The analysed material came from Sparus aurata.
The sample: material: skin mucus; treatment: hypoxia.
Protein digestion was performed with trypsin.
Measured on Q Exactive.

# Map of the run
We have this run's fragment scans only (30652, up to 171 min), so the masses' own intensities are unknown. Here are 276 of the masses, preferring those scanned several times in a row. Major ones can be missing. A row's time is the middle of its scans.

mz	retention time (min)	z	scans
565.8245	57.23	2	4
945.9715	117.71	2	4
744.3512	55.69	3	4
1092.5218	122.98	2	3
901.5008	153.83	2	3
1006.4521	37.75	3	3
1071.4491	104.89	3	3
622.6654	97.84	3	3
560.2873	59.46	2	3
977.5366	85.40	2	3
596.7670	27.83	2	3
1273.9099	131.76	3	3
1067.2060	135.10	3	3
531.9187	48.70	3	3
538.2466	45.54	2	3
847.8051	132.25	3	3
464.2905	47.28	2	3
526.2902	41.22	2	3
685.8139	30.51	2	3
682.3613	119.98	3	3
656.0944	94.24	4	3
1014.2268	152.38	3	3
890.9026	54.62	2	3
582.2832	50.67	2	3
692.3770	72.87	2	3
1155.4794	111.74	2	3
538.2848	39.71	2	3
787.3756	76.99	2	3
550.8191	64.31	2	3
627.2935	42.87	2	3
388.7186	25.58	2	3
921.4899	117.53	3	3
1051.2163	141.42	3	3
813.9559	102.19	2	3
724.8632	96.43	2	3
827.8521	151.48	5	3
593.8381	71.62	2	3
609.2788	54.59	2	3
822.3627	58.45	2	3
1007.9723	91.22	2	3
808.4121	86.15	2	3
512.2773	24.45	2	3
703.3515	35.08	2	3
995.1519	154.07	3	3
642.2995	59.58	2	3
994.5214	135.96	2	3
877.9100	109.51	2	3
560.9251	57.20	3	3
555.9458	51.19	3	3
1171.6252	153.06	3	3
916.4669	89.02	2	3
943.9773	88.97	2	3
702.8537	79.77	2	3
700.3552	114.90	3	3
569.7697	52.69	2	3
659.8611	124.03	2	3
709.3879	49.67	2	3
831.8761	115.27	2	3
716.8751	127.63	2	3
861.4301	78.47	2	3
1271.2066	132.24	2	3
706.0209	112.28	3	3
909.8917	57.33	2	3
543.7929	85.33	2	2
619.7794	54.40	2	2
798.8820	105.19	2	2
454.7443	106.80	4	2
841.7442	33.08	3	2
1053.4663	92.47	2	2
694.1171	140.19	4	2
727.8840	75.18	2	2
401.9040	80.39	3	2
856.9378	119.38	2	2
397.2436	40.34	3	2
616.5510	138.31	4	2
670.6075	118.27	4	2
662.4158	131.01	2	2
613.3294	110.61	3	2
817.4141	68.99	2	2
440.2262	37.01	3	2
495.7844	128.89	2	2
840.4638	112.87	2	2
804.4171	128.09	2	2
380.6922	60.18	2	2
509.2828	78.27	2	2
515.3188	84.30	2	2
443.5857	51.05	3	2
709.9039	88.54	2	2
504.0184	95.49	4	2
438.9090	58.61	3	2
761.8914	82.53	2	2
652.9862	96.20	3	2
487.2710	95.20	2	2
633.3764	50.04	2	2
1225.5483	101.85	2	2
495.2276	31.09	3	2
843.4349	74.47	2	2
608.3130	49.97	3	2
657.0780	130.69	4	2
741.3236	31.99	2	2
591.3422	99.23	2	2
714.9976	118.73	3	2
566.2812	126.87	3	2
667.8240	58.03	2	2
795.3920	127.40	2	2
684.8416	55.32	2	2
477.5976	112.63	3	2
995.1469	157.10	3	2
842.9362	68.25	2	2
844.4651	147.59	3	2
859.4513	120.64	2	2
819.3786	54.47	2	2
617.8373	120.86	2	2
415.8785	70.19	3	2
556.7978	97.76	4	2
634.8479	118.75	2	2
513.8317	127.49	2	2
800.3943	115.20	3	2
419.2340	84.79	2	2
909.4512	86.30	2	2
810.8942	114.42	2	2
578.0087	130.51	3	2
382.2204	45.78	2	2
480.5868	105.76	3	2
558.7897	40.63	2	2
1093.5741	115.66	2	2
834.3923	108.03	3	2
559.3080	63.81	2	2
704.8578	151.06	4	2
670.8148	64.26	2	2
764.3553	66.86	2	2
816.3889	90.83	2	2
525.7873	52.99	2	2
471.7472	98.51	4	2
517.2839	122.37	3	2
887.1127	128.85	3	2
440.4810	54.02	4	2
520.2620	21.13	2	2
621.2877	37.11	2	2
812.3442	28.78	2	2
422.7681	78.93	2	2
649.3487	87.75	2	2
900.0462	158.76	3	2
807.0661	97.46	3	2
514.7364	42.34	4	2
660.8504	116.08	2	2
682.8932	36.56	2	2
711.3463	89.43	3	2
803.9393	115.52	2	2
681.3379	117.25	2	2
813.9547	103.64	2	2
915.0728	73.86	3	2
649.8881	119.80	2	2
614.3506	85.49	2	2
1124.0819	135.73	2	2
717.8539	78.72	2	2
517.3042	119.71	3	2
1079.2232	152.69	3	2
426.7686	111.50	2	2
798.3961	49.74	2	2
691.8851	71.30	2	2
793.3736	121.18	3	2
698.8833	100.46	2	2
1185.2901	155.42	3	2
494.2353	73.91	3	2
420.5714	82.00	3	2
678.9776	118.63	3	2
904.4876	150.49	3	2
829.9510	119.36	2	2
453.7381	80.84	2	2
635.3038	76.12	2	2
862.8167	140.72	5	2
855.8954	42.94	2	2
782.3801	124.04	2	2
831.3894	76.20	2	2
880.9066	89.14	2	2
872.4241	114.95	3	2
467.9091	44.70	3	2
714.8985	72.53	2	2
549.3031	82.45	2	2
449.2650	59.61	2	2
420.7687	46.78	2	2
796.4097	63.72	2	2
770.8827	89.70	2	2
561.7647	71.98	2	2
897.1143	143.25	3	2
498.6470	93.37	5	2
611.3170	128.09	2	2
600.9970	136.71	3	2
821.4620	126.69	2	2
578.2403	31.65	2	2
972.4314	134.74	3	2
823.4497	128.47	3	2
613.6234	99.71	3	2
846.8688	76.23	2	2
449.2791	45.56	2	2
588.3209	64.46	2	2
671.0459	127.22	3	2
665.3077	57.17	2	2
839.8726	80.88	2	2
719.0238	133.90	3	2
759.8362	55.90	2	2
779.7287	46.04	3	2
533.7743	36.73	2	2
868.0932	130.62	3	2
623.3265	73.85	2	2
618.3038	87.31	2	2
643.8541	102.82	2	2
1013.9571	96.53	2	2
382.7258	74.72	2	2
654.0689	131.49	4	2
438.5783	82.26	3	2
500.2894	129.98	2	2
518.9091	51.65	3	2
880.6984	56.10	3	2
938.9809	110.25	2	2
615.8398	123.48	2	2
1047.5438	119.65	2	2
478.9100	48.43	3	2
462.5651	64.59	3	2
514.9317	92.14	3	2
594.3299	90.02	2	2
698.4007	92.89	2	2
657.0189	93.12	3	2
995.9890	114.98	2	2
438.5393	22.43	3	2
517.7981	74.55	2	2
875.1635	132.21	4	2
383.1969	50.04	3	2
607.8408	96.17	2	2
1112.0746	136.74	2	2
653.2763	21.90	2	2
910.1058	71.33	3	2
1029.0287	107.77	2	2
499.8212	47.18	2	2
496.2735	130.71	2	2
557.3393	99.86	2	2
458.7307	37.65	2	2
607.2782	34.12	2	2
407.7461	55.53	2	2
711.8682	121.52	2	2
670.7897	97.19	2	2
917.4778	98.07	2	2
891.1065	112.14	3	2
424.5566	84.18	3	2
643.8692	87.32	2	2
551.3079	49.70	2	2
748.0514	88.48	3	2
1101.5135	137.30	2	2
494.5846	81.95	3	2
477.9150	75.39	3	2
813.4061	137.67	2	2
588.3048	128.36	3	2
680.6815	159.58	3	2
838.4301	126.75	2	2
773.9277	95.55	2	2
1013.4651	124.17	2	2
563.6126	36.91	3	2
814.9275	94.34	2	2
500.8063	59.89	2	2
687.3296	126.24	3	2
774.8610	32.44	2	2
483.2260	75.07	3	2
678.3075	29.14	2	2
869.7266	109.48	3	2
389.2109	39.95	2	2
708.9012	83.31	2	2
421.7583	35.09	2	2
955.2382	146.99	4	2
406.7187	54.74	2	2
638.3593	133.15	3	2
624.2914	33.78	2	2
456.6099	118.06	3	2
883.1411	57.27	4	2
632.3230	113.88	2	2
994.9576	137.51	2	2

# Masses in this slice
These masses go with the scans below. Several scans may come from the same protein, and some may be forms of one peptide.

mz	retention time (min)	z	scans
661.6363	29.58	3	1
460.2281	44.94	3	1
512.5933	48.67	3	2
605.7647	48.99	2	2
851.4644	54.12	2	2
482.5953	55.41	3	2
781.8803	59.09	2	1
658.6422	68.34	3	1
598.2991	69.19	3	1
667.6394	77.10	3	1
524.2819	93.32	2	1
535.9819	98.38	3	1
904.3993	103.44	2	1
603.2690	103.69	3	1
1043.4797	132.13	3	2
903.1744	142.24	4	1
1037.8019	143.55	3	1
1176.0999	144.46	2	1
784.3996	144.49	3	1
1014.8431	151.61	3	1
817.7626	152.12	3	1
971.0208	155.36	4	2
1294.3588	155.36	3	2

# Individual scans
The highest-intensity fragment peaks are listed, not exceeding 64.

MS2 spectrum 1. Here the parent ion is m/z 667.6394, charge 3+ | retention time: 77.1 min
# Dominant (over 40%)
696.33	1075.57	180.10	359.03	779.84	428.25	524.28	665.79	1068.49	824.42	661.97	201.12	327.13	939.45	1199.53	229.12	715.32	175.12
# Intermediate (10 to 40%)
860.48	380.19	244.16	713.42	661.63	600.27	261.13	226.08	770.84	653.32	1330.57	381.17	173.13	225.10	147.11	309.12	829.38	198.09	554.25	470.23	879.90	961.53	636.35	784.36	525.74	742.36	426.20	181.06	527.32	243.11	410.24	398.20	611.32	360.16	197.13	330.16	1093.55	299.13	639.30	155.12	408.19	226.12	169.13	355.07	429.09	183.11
Sequence: QNTVEVMMEDKGDSVYR [high]
From: Filamin B (FLNB, A0A671XU40)
Ions assigned:
int TV-CO: 173.13
y1: 175.12
int TV-H2O: 183.11
int TV: 201.12
b2-H2O: 225.10
b2-NH3: 226.08
int VE: 229.12
b2: 243.11
b3-NH3: 327.13
int TVE: 330.16
int EVM: 360.16
b4-NH3: 426.20
y8 2+: 470.23
y4: 524.28
y9-H2O 2+: 525.74
b5-H2O: 554.25
y10 2+: 600.27
y5: 639.30
b6-H2O: 653.32
precursor-H2O 3+: 661.63
precursor-NH3 3+: 661.97
y11 2+: 665.79
y6: 696.33
y12 2+: 715.32
y13-H2O 2+: 770.84
y13 2+: 779.84
b7-H2O: 784.36
y7: 824.42
y14 2+: 829.38
y15 2+: 879.90
y8: 939.45
y9: 1068.49
y10: 1199.53
y11: 1330.57
Further peaks fit a co-eluting peptide: IM[Oxidation]NTFSVVPSPK, charge 2, m/z 668.35; its peaks: y1 147.11, y2 244.16, b2 261.13, y4 428.25, y5 527.32, y7 713.42, y8 860.48, y9 961.53, y10 1075.57

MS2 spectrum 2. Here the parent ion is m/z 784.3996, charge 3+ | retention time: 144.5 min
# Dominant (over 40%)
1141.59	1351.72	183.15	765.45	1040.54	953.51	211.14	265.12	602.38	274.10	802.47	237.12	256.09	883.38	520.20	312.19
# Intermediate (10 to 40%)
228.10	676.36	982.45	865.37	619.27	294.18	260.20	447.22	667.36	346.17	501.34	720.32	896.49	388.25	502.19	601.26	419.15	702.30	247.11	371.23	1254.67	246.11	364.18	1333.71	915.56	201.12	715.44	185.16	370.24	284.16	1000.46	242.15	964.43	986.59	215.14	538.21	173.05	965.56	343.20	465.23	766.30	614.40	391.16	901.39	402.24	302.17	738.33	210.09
Sequence: DGTYTVTYVPLTSGMYTLQLK [high]
From: Filamin B (FLNB, A0A671XU40)
Ions assigned:
b2: 173.05
int PL-CO: 183.15
int TV: 201.12
int PL: 211.14
int LT: 215.14
int TY-CO: 237.12
int LQ: 242.15
a3: 246.11
int TY-H2O: 247.11
b3-H2O: 256.09
y2: 260.20
int TY: 265.12
b3: 274.10
int TVT-H2O: 284.16
int PLT-H2O: 294.18
int TVT: 302.17
int PLT: 312.19
int TLQ: 343.20
int YTV-H2O: 346.17
int YTV: 364.18
y3-H2O: 370.24
y3-NH3: 371.23
y3: 388.25
b4-H2O: 419.15
int TYTV: 465.23
y4: 501.34
b5-H2O: 520.20
b5: 538.21
y5: 602.38
b6-H2O: 619.27
y12-H2O 2+: 667.36
y12 2+: 676.36
b7-H2O: 720.32
b7: 738.33
y6: 765.45
b8-H2O: 883.38
y7: 896.49
b8: 901.39
y8: 953.51
b9-H2O: 982.45
b9: 1000.46
y9: 1040.54
y10: 1141.59
y11: 1254.67
y12-H2O: 1333.71
y12: 1351.72

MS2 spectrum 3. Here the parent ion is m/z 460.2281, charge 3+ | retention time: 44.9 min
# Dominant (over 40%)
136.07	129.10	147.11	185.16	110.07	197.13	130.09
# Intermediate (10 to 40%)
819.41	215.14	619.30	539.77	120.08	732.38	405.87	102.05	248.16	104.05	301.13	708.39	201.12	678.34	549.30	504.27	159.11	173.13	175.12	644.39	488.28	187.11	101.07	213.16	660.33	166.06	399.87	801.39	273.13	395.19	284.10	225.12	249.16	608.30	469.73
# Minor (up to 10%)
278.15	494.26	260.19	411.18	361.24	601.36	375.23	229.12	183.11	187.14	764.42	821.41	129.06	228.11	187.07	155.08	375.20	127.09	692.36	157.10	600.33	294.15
Sequence: YHTRPNFGQMK [high]
From: Filamin B (FLNB, A0A671XU40)
Ions assigned:
Imm-Q: 101.07
Imm-M: 104.05
Imm-H: 110.07
Imm-F: 120.08
y1-H2O: 129.10
y1-NH3: 130.09
Imm-Y: 136.07
y1: 147.11
a2: 273.13
y2: 278.15
b2: 301.13
y10 3+: 405.87
y9 2+: 539.77
y10 2+: 608.30

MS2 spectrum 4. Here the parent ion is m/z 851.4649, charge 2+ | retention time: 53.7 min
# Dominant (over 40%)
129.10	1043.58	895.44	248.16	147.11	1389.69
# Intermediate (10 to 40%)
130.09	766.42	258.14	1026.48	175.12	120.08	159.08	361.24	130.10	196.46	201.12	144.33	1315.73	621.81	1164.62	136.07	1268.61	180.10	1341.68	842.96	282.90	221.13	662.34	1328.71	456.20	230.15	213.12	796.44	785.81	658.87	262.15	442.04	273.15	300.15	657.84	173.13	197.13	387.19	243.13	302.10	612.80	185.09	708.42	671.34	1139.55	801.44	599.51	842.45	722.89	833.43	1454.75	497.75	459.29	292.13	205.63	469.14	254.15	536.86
Sequence: TGVESGKPTHFTVLTK [high]
From: Filamin B (FLNB, A0A671XU40)
Ions assigned:
Imm-F: 120.08
y1-H2O: 129.10
y1-NH3: 130.09
y1: 147.11
b2: 159.08
a3: 230.15
y2: 248.16
b3: 258.14
int SGK: 273.15
y3: 361.24
b4: 387.19
b5-H2O: 456.20
b10 2+: 497.75
b12-H2O 2+: 612.80
b12 2+: 621.81
b13-H2O 2+: 662.34
b13 2+: 671.34
y6: 708.42
y13 2+: 722.89
precursor-H2O 2+: 842.45
precursor-H2O 2+ M+1: 842.96
y9: 1043.58
y12: 1315.73
b13: 1341.68
b14: 1454.75

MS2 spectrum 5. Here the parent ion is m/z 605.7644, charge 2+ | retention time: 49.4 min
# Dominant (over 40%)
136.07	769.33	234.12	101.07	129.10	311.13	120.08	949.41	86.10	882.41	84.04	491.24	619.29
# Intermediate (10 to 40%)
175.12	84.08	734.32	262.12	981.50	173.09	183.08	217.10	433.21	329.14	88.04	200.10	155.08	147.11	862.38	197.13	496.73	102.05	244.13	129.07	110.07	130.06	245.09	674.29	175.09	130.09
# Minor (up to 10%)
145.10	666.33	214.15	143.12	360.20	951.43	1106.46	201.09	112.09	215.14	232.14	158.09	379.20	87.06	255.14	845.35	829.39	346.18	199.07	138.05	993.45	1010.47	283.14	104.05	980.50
Sequence: NFSQDWSNGR [high]
From: Filamin B (FLNB, A0A671XU40)
Ions assigned:
Imm-Q-NH3: 84.04
a1: 87.06
Imm-D: 88.04
Imm-Q: 101.07
Imm-R-NH3: 112.09
Imm-F: 120.08
y1-NH3: 158.09
y1: 175.12
y2: 232.14
a2: 234.12
b2-NH3: 245.09
b2: 262.12
y3: 346.18
y4: 433.21
y5: 619.29
y6: 734.32
y7-NH3: 845.35
y7: 862.38
y8: 949.41
Further peaks fit a co-eluting peptide: EAQLYDMNAR, charge 2, m/z 605.78; its peaks: b2 201.09, b3 329.14, y3 360.20, y4 491.24, y6 769.33, y7 882.41, y8 1010.47

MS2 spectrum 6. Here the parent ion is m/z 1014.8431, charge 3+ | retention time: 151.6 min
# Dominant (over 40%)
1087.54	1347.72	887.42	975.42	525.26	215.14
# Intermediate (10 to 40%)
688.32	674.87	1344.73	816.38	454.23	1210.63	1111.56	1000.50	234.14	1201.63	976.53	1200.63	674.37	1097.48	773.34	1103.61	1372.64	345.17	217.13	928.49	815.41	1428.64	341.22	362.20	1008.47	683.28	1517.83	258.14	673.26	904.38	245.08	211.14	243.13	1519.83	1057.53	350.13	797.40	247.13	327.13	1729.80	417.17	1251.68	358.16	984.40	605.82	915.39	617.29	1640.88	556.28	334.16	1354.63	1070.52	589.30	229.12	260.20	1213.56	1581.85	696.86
Sequence: TLESSPSLLEAEDIEDLISLAQYYQSK [high]
From: TBC1 domain family member 23 (TBC1D23, A0A671W6L2)
Ions assigned:
b2: 215.14
y2: 234.14
y3-NH3: 345.17
int EDI: 358.16
y3: 362.20
y4: 525.26
y5: 688.32
b8-H2O: 797.40
b8: 815.41
y6: 816.38
y7: 887.42
b9: 928.49
y8: 1000.50
b10: 1057.53
y9: 1087.54
b13-H2O: 1354.63
b13: 1372.64
b16: 1729.80
Further peaks fit a co-eluting peptide: KLPNDIAETEVISLGLPFGDVTNLLMLK, charge 3, m/z 1014.23; its peaks: y2 260.20, y10 1103.61, b10 1111.56, b11 1210.63, y12 1347.72, y14 1517.83

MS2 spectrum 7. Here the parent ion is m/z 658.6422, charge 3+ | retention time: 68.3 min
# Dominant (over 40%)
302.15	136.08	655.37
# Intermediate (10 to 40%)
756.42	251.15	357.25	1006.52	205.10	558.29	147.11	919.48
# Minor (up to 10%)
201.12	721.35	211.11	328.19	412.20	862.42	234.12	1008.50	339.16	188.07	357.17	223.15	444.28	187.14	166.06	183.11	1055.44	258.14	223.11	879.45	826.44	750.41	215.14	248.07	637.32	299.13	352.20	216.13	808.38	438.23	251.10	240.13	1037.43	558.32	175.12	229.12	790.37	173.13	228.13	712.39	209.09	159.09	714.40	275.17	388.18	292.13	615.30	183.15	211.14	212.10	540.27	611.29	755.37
Sequence: SKGDGLYSC[Carbamidomethyl]SYTPNSPLK [fairly high]
From: a variant or close relative of Filamin B (FLNB, A0A671XU40)
Ions assigned:
Imm-Y: 136.08
y1: 147.11
int PL-CO: 183.15
int PL: 211.14
int PN: 212.10
b2: 216.13
b5 2+: 223.11
int SC[Carbamidomethyl]: 248.07
int YS: 251.10
int PNS: 299.13
y6 2+: 328.19
y3: 357.25
b4: 388.18
y4: 444.28
b6-H2O: 540.27
b6: 558.29
y5: 558.32
y6: 655.37
b7: 721.35
y7: 756.42
b8-H2O: 790.37
b8: 808.38
y8: 919.48
y9: 1006.52
b10-H2O: 1037.43
b10: 1055.44

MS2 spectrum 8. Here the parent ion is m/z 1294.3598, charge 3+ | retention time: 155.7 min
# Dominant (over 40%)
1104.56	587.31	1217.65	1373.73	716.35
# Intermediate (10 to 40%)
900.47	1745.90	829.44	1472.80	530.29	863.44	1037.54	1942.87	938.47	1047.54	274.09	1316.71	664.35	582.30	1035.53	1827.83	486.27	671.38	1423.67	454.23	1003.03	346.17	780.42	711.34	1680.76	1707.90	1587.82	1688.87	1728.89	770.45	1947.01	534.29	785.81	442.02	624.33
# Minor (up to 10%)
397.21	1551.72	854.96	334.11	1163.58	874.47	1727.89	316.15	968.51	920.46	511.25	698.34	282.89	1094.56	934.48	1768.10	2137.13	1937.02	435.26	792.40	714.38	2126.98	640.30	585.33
Sequence: AWGPGLEGGIVGKPAAFVVESIGTDVGVLGFAIEGPSQAK [high]
From: Filamin B (FLNB, A0A671XU40)
Ions assigned:
int VES: 316.15
int PGLE: 397.21
int PGLEG: 454.23
int PAAFV: 486.27
int PGLEGG: 511.25
y5: 530.29
b6: 582.30
int PAAFVV: 585.33
y6: 587.31
y7-H2O: 698.34
b7: 711.34
y7: 716.35
y8: 829.44
y9: 900.47
b10-H2O: 920.46
b10: 938.47
b20 2+: 968.51
b21-H2O 2+: 1003.03
b11: 1037.54
y10: 1047.54
b12: 1094.56
y11: 1104.56
y12: 1217.65
y13: 1316.71
y14: 1373.73
y15: 1472.80
y16: 1587.82
y17: 1688.87
b18: 1707.90
y18-H2O: 1727.89
y18-H2O M+1: 1728.89
y18: 1745.90
Further peaks fit a co-eluting peptide: LSYVALDFEQEMQTAAQSSTLEK, charge 2, m/z 1295.13; its peaks: b5 534.29, y6 664.35, y7 792.40, y8 863.44, y9 934.48, y10 1035.53, y11 1163.58, y13 1423.67, y14 1551.72, y15 1680.76, y16 1827.83, y17 1942.87, y19 2126.98

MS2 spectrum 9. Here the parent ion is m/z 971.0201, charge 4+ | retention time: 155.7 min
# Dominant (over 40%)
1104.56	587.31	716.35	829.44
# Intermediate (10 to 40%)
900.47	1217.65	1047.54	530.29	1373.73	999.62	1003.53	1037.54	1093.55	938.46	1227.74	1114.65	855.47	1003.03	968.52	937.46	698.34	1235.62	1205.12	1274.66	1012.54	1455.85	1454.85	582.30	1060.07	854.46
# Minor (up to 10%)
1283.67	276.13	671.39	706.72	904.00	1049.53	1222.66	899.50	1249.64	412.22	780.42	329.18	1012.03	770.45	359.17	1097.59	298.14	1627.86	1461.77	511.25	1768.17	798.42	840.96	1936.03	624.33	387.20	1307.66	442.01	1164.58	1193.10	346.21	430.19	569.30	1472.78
The same neutral mass as scan 8, in a different charge state and at about the same time. Shared peaks include scan 8's y6, y7, y8, y9, y10, y11, y12 and y14.
Sequence: AWGPGLEGGIVGKPAAFVVESIGTDVGVLGFAIEGPSQAK [high]
From: Filamin B (FLNB, A0A671XU40)
Ions assigned:
int GFA: 276.13
y3-NH3: 329.18
y3: 346.21
int PAAF: 387.20
int PGLEGG: 511.25
y5: 530.29
y6-H2O: 569.30
b6: 582.30
y6: 587.31
y7-H2O: 698.34
y7: 716.35
y8: 829.44
b18 2+: 854.46
y9: 900.47
b19 2+: 904.00
b10: 938.46
b20 2+: 968.52
b21-H2O 2+: 1003.03
b21-H2O 2+ M+1: 1003.53
b21 2+: 1012.03
b11: 1037.54
y10: 1047.54
y11: 1104.56
b25 2+: 1205.12
y12: 1217.65
b13: 1222.66
b27-NH3 2+: 1274.66
y14: 1373.73
b16: 1461.77
b20: 1936.03

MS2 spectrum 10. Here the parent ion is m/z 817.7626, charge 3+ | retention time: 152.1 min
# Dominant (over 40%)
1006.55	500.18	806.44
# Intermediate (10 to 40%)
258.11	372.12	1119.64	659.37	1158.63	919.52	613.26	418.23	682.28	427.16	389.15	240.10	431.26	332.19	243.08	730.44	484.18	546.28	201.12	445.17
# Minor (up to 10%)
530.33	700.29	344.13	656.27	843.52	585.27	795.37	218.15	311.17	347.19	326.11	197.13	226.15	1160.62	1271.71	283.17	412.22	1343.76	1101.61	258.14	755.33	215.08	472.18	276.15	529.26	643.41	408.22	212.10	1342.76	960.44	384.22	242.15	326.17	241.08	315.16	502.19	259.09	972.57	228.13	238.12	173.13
Sequence: C[Pyro-carbamidomethyl]TVTGPGVGPTVAIGEELSLVVNAK [medium]
From: Filamin B (FLNB, A0A671XU40), if the peptide is right
Ions assigned:
y2-NH3: 201.12
int GPG: 212.10
y2: 218.15
int AIG: 242.15
int VTG: 258.14
int GPGV: 311.17
y3-NH3: 315.16
b3-H2O: 326.11
y3: 332.19
b3: 344.13
int VVNA: 384.22
int PGVGP: 408.22
b4-H2O: 427.16
y4: 431.26
b4: 445.17
b5-H2O: 484.18
b5: 502.19
y5: 530.33
y6: 643.41
b7: 656.27
y7: 730.44
b8: 755.33
y8: 843.52
y9: 972.57
y10: 1101.61
y11: 1158.63
y12: 1271.71
y13: 1342.76
y13 M+1: 1343.76

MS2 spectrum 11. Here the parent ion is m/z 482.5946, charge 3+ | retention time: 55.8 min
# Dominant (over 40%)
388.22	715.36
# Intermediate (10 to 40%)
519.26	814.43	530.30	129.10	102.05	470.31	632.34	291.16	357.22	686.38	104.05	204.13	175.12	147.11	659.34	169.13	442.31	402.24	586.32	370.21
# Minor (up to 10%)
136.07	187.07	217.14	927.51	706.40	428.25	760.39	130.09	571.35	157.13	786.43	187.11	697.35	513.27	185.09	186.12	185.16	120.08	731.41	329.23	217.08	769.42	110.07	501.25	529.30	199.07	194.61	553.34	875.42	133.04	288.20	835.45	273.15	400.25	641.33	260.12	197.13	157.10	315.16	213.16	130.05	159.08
Sequence: KGEITGEVLMPSGK [high]
From: Filamin B (FLNB, A0A671XU40)
Ions assigned:
Imm-E: 102.05
Imm-M: 104.05
y1-H2O: 129.10
y1-NH3: 130.09
y1: 147.11
int PS-CO: 157.10
int TG: 159.08
int PS: 185.09
int VL-CO: 185.16
b2: 186.12
int GE: 187.07
y2-NH3: 187.11
y4 2+: 194.61
y2: 204.13
int VL: 213.16
y3-H2O: 273.15
y3: 291.16
b3: 315.16
y4-H2O: 370.21
y4: 388.22
a4: 400.25
b4: 428.25
y5-H2O: 501.25
y5: 519.26
b5: 529.30
b6: 586.32
y6: 632.34
b13-H2O 2+: 641.33
y13 2+: 659.34
b7-H2O: 697.35
b7: 715.36
y7: 731.41
a8: 786.43
b8: 814.43
b9: 927.51

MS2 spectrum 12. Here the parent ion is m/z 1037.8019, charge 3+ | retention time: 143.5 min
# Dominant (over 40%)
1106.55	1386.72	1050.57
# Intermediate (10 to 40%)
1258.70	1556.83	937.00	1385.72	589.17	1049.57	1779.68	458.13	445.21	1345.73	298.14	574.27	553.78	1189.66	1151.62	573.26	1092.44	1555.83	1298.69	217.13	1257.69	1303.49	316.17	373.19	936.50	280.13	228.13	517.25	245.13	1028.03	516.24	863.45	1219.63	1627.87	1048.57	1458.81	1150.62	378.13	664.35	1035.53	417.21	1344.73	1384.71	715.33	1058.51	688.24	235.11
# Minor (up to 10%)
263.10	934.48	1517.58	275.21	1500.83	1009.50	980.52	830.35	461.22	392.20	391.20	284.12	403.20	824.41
Sequence: C[Carbamidomethyl]EAN[Ammonia-loss]MVGDKEADVDFDIIPNANDTFTVK [very low]
From: Filamin B (FLNB, A0A671XU40), if the peptide is right
Ions assigned:
int DFD: 378.13
b4: 458.13
y10 2+: 553.78
b5: 589.17
b6: 688.24
y7: 824.41
y9: 1009.50
y10: 1106.55
y11: 1219.63
b12: 1303.49
b14: 1517.58
b16: 1779.68

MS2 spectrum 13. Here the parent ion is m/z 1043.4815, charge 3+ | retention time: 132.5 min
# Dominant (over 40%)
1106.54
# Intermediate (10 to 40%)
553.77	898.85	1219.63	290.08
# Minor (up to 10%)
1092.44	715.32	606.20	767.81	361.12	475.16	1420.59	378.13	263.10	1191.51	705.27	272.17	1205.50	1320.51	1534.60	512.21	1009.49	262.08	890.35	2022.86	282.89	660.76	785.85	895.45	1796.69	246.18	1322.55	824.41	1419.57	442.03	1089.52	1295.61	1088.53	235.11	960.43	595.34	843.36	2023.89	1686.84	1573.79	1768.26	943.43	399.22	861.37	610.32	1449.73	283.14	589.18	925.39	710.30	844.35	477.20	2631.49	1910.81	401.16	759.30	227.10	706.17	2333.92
Sequence: C[Carbamidomethyl]EANMVGDKEADVDFDIIPNANDTFTVK [high]
From: Filamin B (FLNB, A0A671XU40)
Ions assigned:
int DF-CO: 235.11
y2: 246.18
a2: 262.08
int DF: 263.10
int PNA: 283.14
b2: 290.08
b3: 361.12
int DFD: 378.13
int ADVD: 401.16
b4: 475.16
int DVDF: 477.20
int PNAND: 512.21
y10 2+: 553.77
b5-NH3: 589.18
y5: 595.34
b5: 606.20
y11 2+: 610.32
b12 2+: 660.76
b6: 705.27
b13 2+: 710.30
b14-NH3 2+: 759.30
b14 2+: 767.81
y7: 824.41
b16-NH3 2+: 890.35
y8: 895.45
b16 2+: 898.85
y9: 1009.49
y10-H2O: 1088.53
y10-NH3: 1089.52
y10: 1106.54
b11: 1205.50
y11: 1219.63
b12: 1320.51
b13: 1419.57
b14: 1534.60
b16: 1796.69
b18: 2022.86

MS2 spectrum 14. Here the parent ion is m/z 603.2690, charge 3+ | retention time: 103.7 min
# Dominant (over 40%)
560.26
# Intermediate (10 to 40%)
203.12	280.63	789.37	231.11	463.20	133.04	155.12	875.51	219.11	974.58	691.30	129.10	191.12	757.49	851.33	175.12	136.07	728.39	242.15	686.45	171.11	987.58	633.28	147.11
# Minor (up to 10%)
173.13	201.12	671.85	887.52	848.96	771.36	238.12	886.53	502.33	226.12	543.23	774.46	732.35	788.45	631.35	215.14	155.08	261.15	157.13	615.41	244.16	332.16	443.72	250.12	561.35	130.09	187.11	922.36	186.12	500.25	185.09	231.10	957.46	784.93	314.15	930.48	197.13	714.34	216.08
Sequence: SPFSVDVGPAC[Carbamidomethyl]MPGAC[Carbamidomethyl]R [high]
From: Filamin B (FLNB, A0A671XU40)
Ions assigned:
Imm-C(cam): 133.04
y1: 175.12
b2: 185.09
int GPA: 226.12
y5 2+: 280.63
b3-H2O: 314.15
b3: 332.16
y4: 463.20
b5-H2O: 500.25
y5-NH3: 543.23
y5: 560.26
b6: 633.28
y6: 691.30
b7-H2O: 714.34
b7: 732.35
b8-H2O: 771.36
b8: 789.37
y7: 851.33
y8: 922.36
b10: 957.46
Further peaks fit a co-eluting peptide: FATEAAITILR, charge 2, m/z 603.35; its peaks: b2 219.11, y4 502.33, y5 615.41, y6 686.45, y7 757.49, y8 886.53, y9 987.58

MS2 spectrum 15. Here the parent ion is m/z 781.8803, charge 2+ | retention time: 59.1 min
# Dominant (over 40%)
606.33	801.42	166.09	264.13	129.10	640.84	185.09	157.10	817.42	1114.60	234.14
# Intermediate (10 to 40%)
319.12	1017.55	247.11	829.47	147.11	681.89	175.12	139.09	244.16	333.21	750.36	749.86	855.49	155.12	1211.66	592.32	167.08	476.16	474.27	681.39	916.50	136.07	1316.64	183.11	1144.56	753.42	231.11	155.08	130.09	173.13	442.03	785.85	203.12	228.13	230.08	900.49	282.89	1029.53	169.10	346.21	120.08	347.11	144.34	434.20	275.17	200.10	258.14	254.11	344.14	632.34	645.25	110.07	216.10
Sequence: VM[Oxidation]ATDEVPMVQAQK [high]
From: Filamin B (FLNB, A0A671XU40)
Ions assigned:
y1-H2O: 129.10
y1-NH3: 130.09
y1: 147.11
b2-CH4SO: 183.11
b2: 247.11
y2-NH3: 258.14
y2: 275.17
y3: 346.21
y4: 474.27
b6-H2O: 645.25
y7: 801.42
y8: 900.49
y9: 1029.53
y10: 1144.56
y12: 1316.64

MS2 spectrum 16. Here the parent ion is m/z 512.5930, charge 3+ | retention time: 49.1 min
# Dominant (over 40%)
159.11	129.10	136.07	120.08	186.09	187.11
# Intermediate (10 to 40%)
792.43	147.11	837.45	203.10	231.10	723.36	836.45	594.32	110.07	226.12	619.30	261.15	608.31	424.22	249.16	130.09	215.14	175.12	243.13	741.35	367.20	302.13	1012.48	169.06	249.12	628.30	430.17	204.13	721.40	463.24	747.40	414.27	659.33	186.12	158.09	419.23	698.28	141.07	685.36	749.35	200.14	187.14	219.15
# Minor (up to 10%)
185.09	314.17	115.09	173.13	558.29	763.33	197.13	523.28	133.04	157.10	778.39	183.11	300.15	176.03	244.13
Sequence: ANIPQSFTVDC[Carbamidomethyl]RK [high]
From: Filamin B (FLNB, A0A671XU40)
Ions assigned:
Imm-F: 120.08
y1-H2O: 129.10
y1-NH3: 130.09
Imm-C(cam): 133.04
y1: 147.11
a2: 158.09
b2-NH3: 169.06
b2: 186.09
y3: 463.24
y10 2+: 619.30
y5-H2O: 659.33
b7-NH3: 741.35
y6: 778.39
y8: 1012.48
Further peaks fit a co-eluting peptide: SVIEAVYNK, charge 2, m/z 511.78; its peaks: b2 187.11, y2 261.15, y3 424.22, y4 523.28, y5 594.32, y6 723.36, y7 836.45

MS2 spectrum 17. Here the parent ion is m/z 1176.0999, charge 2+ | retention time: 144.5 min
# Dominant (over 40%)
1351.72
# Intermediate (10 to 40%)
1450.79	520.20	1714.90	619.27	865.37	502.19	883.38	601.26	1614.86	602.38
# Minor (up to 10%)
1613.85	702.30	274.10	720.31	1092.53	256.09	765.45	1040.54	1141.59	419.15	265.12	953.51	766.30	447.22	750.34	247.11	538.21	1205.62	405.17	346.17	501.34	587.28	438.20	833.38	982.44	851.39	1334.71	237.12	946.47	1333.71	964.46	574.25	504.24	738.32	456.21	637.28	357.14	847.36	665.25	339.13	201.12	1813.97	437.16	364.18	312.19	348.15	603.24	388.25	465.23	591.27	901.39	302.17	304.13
The same neutral mass as scan 2, in a different charge state and at about the same time. The peaks in common include that scan's y3, y4, y5, y6, y8, y9, y10 and y12.
Sequence: DGTYTVTYVPLTSGMYTLQLK [high]
From: Filamin B (FLNB, A0A671XU40)
Ions assigned:
int TV: 201.12
int TY-CO: 237.12
int TY-H2O: 247.11
b3-H2O: 256.09
int TY: 265.12
b3: 274.10
int TVT: 302.17
int PLT: 312.19
int YTV-H2O: 346.17
int YTV: 364.18
y3: 388.25
b4-H2O: 419.15
b4: 437.16
int TYTV: 465.23
y4: 501.34
b5-H2O: 520.20
b5: 538.21
int PLTSGM: 587.28
y5: 602.38
b6-H2O: 619.27
b6: 637.28
b7-H2O: 720.31
b7: 738.32
y6: 765.45
b8-H2O: 883.38
b8: 901.39
y8: 953.51
b9-H2O: 982.44
y9: 1040.54
y10: 1141.59
y12-H2O: 1333.71
y12-H2O M+1: 1334.71
y12: 1351.72
y13: 1450.79
y14: 1613.85
y14 M+1: 1614.86
y15: 1714.90
y16: 1813.97

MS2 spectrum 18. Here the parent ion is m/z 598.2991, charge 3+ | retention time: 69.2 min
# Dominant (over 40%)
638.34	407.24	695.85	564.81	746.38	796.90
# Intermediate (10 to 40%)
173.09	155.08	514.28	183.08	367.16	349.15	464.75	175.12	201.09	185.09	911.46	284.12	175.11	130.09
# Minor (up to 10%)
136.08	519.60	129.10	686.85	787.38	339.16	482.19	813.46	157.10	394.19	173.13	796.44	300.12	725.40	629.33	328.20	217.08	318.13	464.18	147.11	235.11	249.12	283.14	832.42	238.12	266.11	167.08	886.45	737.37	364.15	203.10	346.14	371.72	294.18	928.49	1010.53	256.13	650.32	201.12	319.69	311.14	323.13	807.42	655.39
Sequence: EATTDFTVDASPLNRR [high]
From: Filamin B (FLNB, A0A671XU40)
Ions assigned:
int SP-CO: 157.10
int SP-H2O: 167.08
a2: 173.09
int TV-CO: 173.13
int TT-CO: 175.11
y1: 175.12
b2-H2O: 183.08
int SP: 185.09
b2: 201.09
int TV: 201.12
int TT: 203.10
int TD: 217.08
int ASP-H2O: 238.12
int FT: 249.12
int ASP: 256.13
b3-H2O: 284.12
int TTD-H2O: 300.12
int TTD: 318.13
y5-NH3 2+: 319.69
y5 2+: 328.20
int TDF-H2O: 346.14
int TDF: 364.15
y6 2+: 371.72
y7 2+: 407.24
y8 2+: 464.75
y9 2+: 514.28
y10 2+: 564.81
y11-H2O 2+: 629.33
y11 2+: 638.34
y5: 655.39
y12-H2O 2+: 686.85
y12 2+: 695.85
y6-NH3: 725.40
y13-H2O 2+: 737.37
y13 2+: 746.38
y7-NH3: 796.44
y14 2+: 796.90
y7: 813.46
y15 2+: 832.42
y8-NH3: 911.46
y8: 928.49
y9-NH3: 1010.53

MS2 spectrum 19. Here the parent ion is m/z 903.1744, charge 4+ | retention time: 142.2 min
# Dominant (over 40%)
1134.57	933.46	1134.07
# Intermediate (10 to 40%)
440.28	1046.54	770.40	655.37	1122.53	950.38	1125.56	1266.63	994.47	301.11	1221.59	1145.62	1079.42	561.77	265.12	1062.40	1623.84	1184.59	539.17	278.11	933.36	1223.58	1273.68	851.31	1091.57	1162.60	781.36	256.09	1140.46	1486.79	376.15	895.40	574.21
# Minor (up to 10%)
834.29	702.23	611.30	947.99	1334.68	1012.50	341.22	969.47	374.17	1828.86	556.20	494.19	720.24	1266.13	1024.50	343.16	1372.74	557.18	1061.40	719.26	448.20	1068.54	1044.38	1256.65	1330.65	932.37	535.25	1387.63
Sequence: DNADGTYNVEYTPFENGVHNVQVLYDNTPVPK [high]
From: Filamin B (FLNB, A0A671XU40)
Ions assigned:
int TY: 265.12
int YN: 278.11
b3: 301.11
int QVL: 341.22
int NVE: 343.16
int PFE: 374.17
y4: 440.28
int YDNT: 494.19
b6-H2O: 556.20
b6-NH3: 557.18
b6: 574.21
y6: 655.37
b7-H2O: 719.26
b7-NH3: 720.24
y7: 770.40
b8-NH3: 834.29
b8: 851.31
b9-H2O: 932.37
b9-NH3: 933.36
y8: 933.46
b9: 950.38
y9: 1046.54
b10-H2O: 1061.40
b10-NH3: 1062.40
b10: 1079.42
y20-NH3 2+: 1125.56
y20 2+: 1134.07
y20 2+ M+1: 1134.57
y10: 1145.62
y21 2+: 1184.59
y11-NH3: 1256.65
y22 2+: 1266.13
y22 2+ M+1: 1266.63
y11: 1273.68
y23 2+: 1330.65
y12: 1372.74
y13: 1486.79
y14: 1623.84

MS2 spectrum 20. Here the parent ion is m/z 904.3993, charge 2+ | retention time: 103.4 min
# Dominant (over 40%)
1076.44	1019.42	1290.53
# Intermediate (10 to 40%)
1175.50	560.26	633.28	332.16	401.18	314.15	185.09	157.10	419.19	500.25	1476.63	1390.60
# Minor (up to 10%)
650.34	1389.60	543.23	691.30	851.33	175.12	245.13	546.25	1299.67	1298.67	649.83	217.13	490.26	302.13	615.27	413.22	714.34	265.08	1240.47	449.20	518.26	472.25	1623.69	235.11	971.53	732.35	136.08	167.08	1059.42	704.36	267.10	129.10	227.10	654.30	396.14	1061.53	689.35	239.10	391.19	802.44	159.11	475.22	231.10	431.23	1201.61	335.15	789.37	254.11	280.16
Same neutral mass as scan 14, at another charge and at about the same time. The peaks in common include that scan's b3, b6, b7, b8, y1, y5, y6 and y7.
Sequence: SPFSVDVGPAC[Carbamidomethyl]MPGAC[Carbamidomethyl]R [high]
From: Filamin B (FLNB, A0A671XU40)
Ions assigned:
a2: 157.10
b2-H2O: 167.08
y1: 175.12
b2: 185.09
int PF-CO: 217.13
int FS: 235.11
int PF: 245.13
int SVD: 302.13
b3-H2O: 314.15
b3: 332.16
y2: 335.15
a4: 391.19
b4-H2O: 401.18
b4: 419.19
int PFSV: 431.23
int FSVD: 449.20
a5: 490.26
b5-H2O: 500.25
b5: 518.26
y5-NH3: 543.23
int PFSVD: 546.25
y5: 560.26
b6-H2O: 615.27
b6: 633.28
y6: 691.30
a7: 704.36
b7-H2O: 714.34
b7: 732.35
b8: 789.37
y7: 851.33
y9: 1019.42
y10-NH3: 1059.42
y10: 1076.44
y11: 1175.50
y12: 1290.53
y13: 1389.60
y13 M+1: 1390.60
y14: 1476.63
y15: 1623.69

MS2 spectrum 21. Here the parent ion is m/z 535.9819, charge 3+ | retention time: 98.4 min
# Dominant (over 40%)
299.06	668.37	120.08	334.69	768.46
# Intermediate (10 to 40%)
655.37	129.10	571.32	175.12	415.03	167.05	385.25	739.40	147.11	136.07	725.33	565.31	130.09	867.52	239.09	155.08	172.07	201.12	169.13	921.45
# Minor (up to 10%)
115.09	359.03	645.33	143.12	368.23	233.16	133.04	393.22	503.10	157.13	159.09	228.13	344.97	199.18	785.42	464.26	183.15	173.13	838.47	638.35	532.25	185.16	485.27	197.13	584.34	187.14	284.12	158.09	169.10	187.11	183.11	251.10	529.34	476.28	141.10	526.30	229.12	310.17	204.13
Sequence: KENIVALVAPGEPLR [high]
From: Tripartite motif containing 16 (trim16, A0A671XPR1)
Ions assigned:
y1-NH3: 158.09
y1: 175.12
int PGE: 284.12
y6 2+: 334.69
y3-NH3: 368.23
y3: 385.25
y9 2+: 476.28
b4: 485.27
y5: 571.32
b5: 584.34
b6-NH3: 638.35
b6: 655.37
y6: 668.37
y7: 739.40
b7: 768.46
y8: 838.47
b8: 867.52

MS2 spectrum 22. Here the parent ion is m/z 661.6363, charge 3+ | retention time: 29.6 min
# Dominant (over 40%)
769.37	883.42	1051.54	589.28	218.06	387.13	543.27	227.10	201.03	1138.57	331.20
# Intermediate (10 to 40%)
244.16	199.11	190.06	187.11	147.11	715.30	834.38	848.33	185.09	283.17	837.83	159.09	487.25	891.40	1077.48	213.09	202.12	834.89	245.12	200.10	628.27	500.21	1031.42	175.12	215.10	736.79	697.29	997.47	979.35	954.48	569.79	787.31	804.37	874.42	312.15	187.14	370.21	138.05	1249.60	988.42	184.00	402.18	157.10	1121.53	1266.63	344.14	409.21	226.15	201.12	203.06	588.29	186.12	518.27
Sequence: GC[Carbamidomethyl]PEC[Carbamidomethyl]LQSPGKPEPDSPK [high]
From: Tripartite motif containing 16 (trim16, A0A671XPR1)
Ions assigned:
y1: 147.11
y3-H2O 2+: 157.10
int SP: 185.09
int GK: 186.12
a2: 190.06
int PE-CO: 199.11
int DS: 203.06
int PD: 213.09
y4-NH3 2+: 215.10
b2: 218.06
y2-H2O: 226.15
int PE: 227.10
y2: 244.16
int PGK: 283.17
y3: 331.20
int SPGK: 370.21
int C[Carbamidomethyl]PE: 387.13
int C[Carbamidomethyl]LQ: 402.18
int PEC[Carbamidomethyl]L: 500.21
y5: 543.27
y11 2+: 569.79
y16 3+: 589.28
int PEC[Carbamidomethyl]LQ: 628.27
int PEC[Carbamidomethyl]LQS: 715.30
y7: 769.37
y15 2+: 834.89
y16-H2O 2+: 874.42
y16 2+: 883.42
y9: 954.48
y10: 1051.54
y11: 1138.57
y12-NH3: 1249.60
y12: 1266.63

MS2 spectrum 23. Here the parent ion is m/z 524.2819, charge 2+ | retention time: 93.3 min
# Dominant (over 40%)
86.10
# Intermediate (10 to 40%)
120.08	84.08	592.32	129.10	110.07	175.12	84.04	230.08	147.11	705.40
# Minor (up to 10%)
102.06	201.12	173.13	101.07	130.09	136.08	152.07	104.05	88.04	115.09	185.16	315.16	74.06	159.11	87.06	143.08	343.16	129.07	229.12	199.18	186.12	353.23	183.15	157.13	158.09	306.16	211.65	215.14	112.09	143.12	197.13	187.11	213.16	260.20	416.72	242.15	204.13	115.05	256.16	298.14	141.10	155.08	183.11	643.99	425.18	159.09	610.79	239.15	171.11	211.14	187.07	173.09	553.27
Sequence: GGDLIGNFVR [high]
From: Phosducin-like (PDCL, A0A671XNN1)
Ions assigned:
Imm-L/I: 86.10
a2: 87.06
Imm-D: 88.04
Imm-R-NH3: 112.09
b2: 115.05
Imm-F: 120.08
int IG-CO: 143.12
y1-NH3: 158.09
int IG: 171.11
y1: 175.12
int DL-CO: 201.12
int DL: 229.12
b3: 230.08
a4: 315.16
b4: 343.16
y5: 592.32
y6: 705.40

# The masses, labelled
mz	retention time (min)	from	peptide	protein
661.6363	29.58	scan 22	GC[Carbamidomethyl]PEC[Carbamidomethyl]LQSPGKPEPDSPK	trim16
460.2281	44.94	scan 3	YHTRPNFGQMK	FLNB
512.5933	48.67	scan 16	ANIPQSFTVDC[Carbamidomethyl]RK	FLNB
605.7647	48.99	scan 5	NFSQDWSNGR	FLNB
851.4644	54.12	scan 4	TGVESGKPTHFTVLTK	FLNB
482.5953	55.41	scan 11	KGEITGEVLMPSGK	FLNB
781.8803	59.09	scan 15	VM[Oxidation]ATDEVPMVQAQK	FLNB
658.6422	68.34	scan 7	SKGDGLYSC[Carbamidomethyl]SYTPNSPLK	a variant or close relative of FLNB
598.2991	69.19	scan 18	EATTDFTVDASPLNRR	FLNB
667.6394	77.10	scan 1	QNTVEVMMEDKGDSVYR	FLNB
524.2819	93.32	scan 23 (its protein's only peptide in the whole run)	GGDLIGNFVR	PDCL (rests on one peptide)
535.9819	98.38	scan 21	KENIVALVAPGEPLR	trim16
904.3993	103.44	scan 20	SPFSVDVGPAC[Carbamidomethyl]MPGAC[Carbamidomethyl]R	FLNB
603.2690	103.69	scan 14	SPFSVDVGPAC[Carbamidomethyl]MPGAC[Carbamidomethyl]R	FLNB
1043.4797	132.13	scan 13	C[Carbamidomethyl]EANMVGDKEADVDFDIIPNANDTFTVK	FLNB
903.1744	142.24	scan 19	DNADGTYNVEYTPFENGVHNVQVLYDNTPVPK	FLNB
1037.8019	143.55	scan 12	C[Carbamidomethyl]EAN[Ammonia-loss]MVGDKEADVDFDIIPNANDTFTVK (only a guess)	FLNB, if the peptide is right
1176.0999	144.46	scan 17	DGTYTVTYVPLTSGMYTLQLK	FLNB
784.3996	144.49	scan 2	DGTYTVTYVPLTSGMYTLQLK	FLNB
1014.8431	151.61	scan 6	TLESSPSLLEAEDIEDLISLAQYYQSK	TBC1D23
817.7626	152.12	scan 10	C[Pyro-carbamidomethyl]TVTGPGVGPTVAIGEELSLVVNAK (uncertain)	FLNB, if the peptide is right
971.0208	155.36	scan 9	AWGPGLEGGIVGKPAAFVVESIGTDVGVLGFAIEGPSQAK	FLNB
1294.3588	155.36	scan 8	AWGPGLEGGIVGKPAAFVVESIGTDVGVLGFAIEGPSQAK	FLNB

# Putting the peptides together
- Scans 1, 2, 3, 4, 5, 7, 8, 9, 11, 13, 14, 15, 16, 17, 18, 19 and 20: 14 peptides of Filamin B (FLNB, A0A671XU40) or of its close relatives. Scans 10 and 12 may belong here too.
- Scans 21 and 22: 2 peptides of Tripartite motif containing 16 (trim16, A0A671XPR1). These scans cover residues 48-65 and 601-615 of its 636 residues.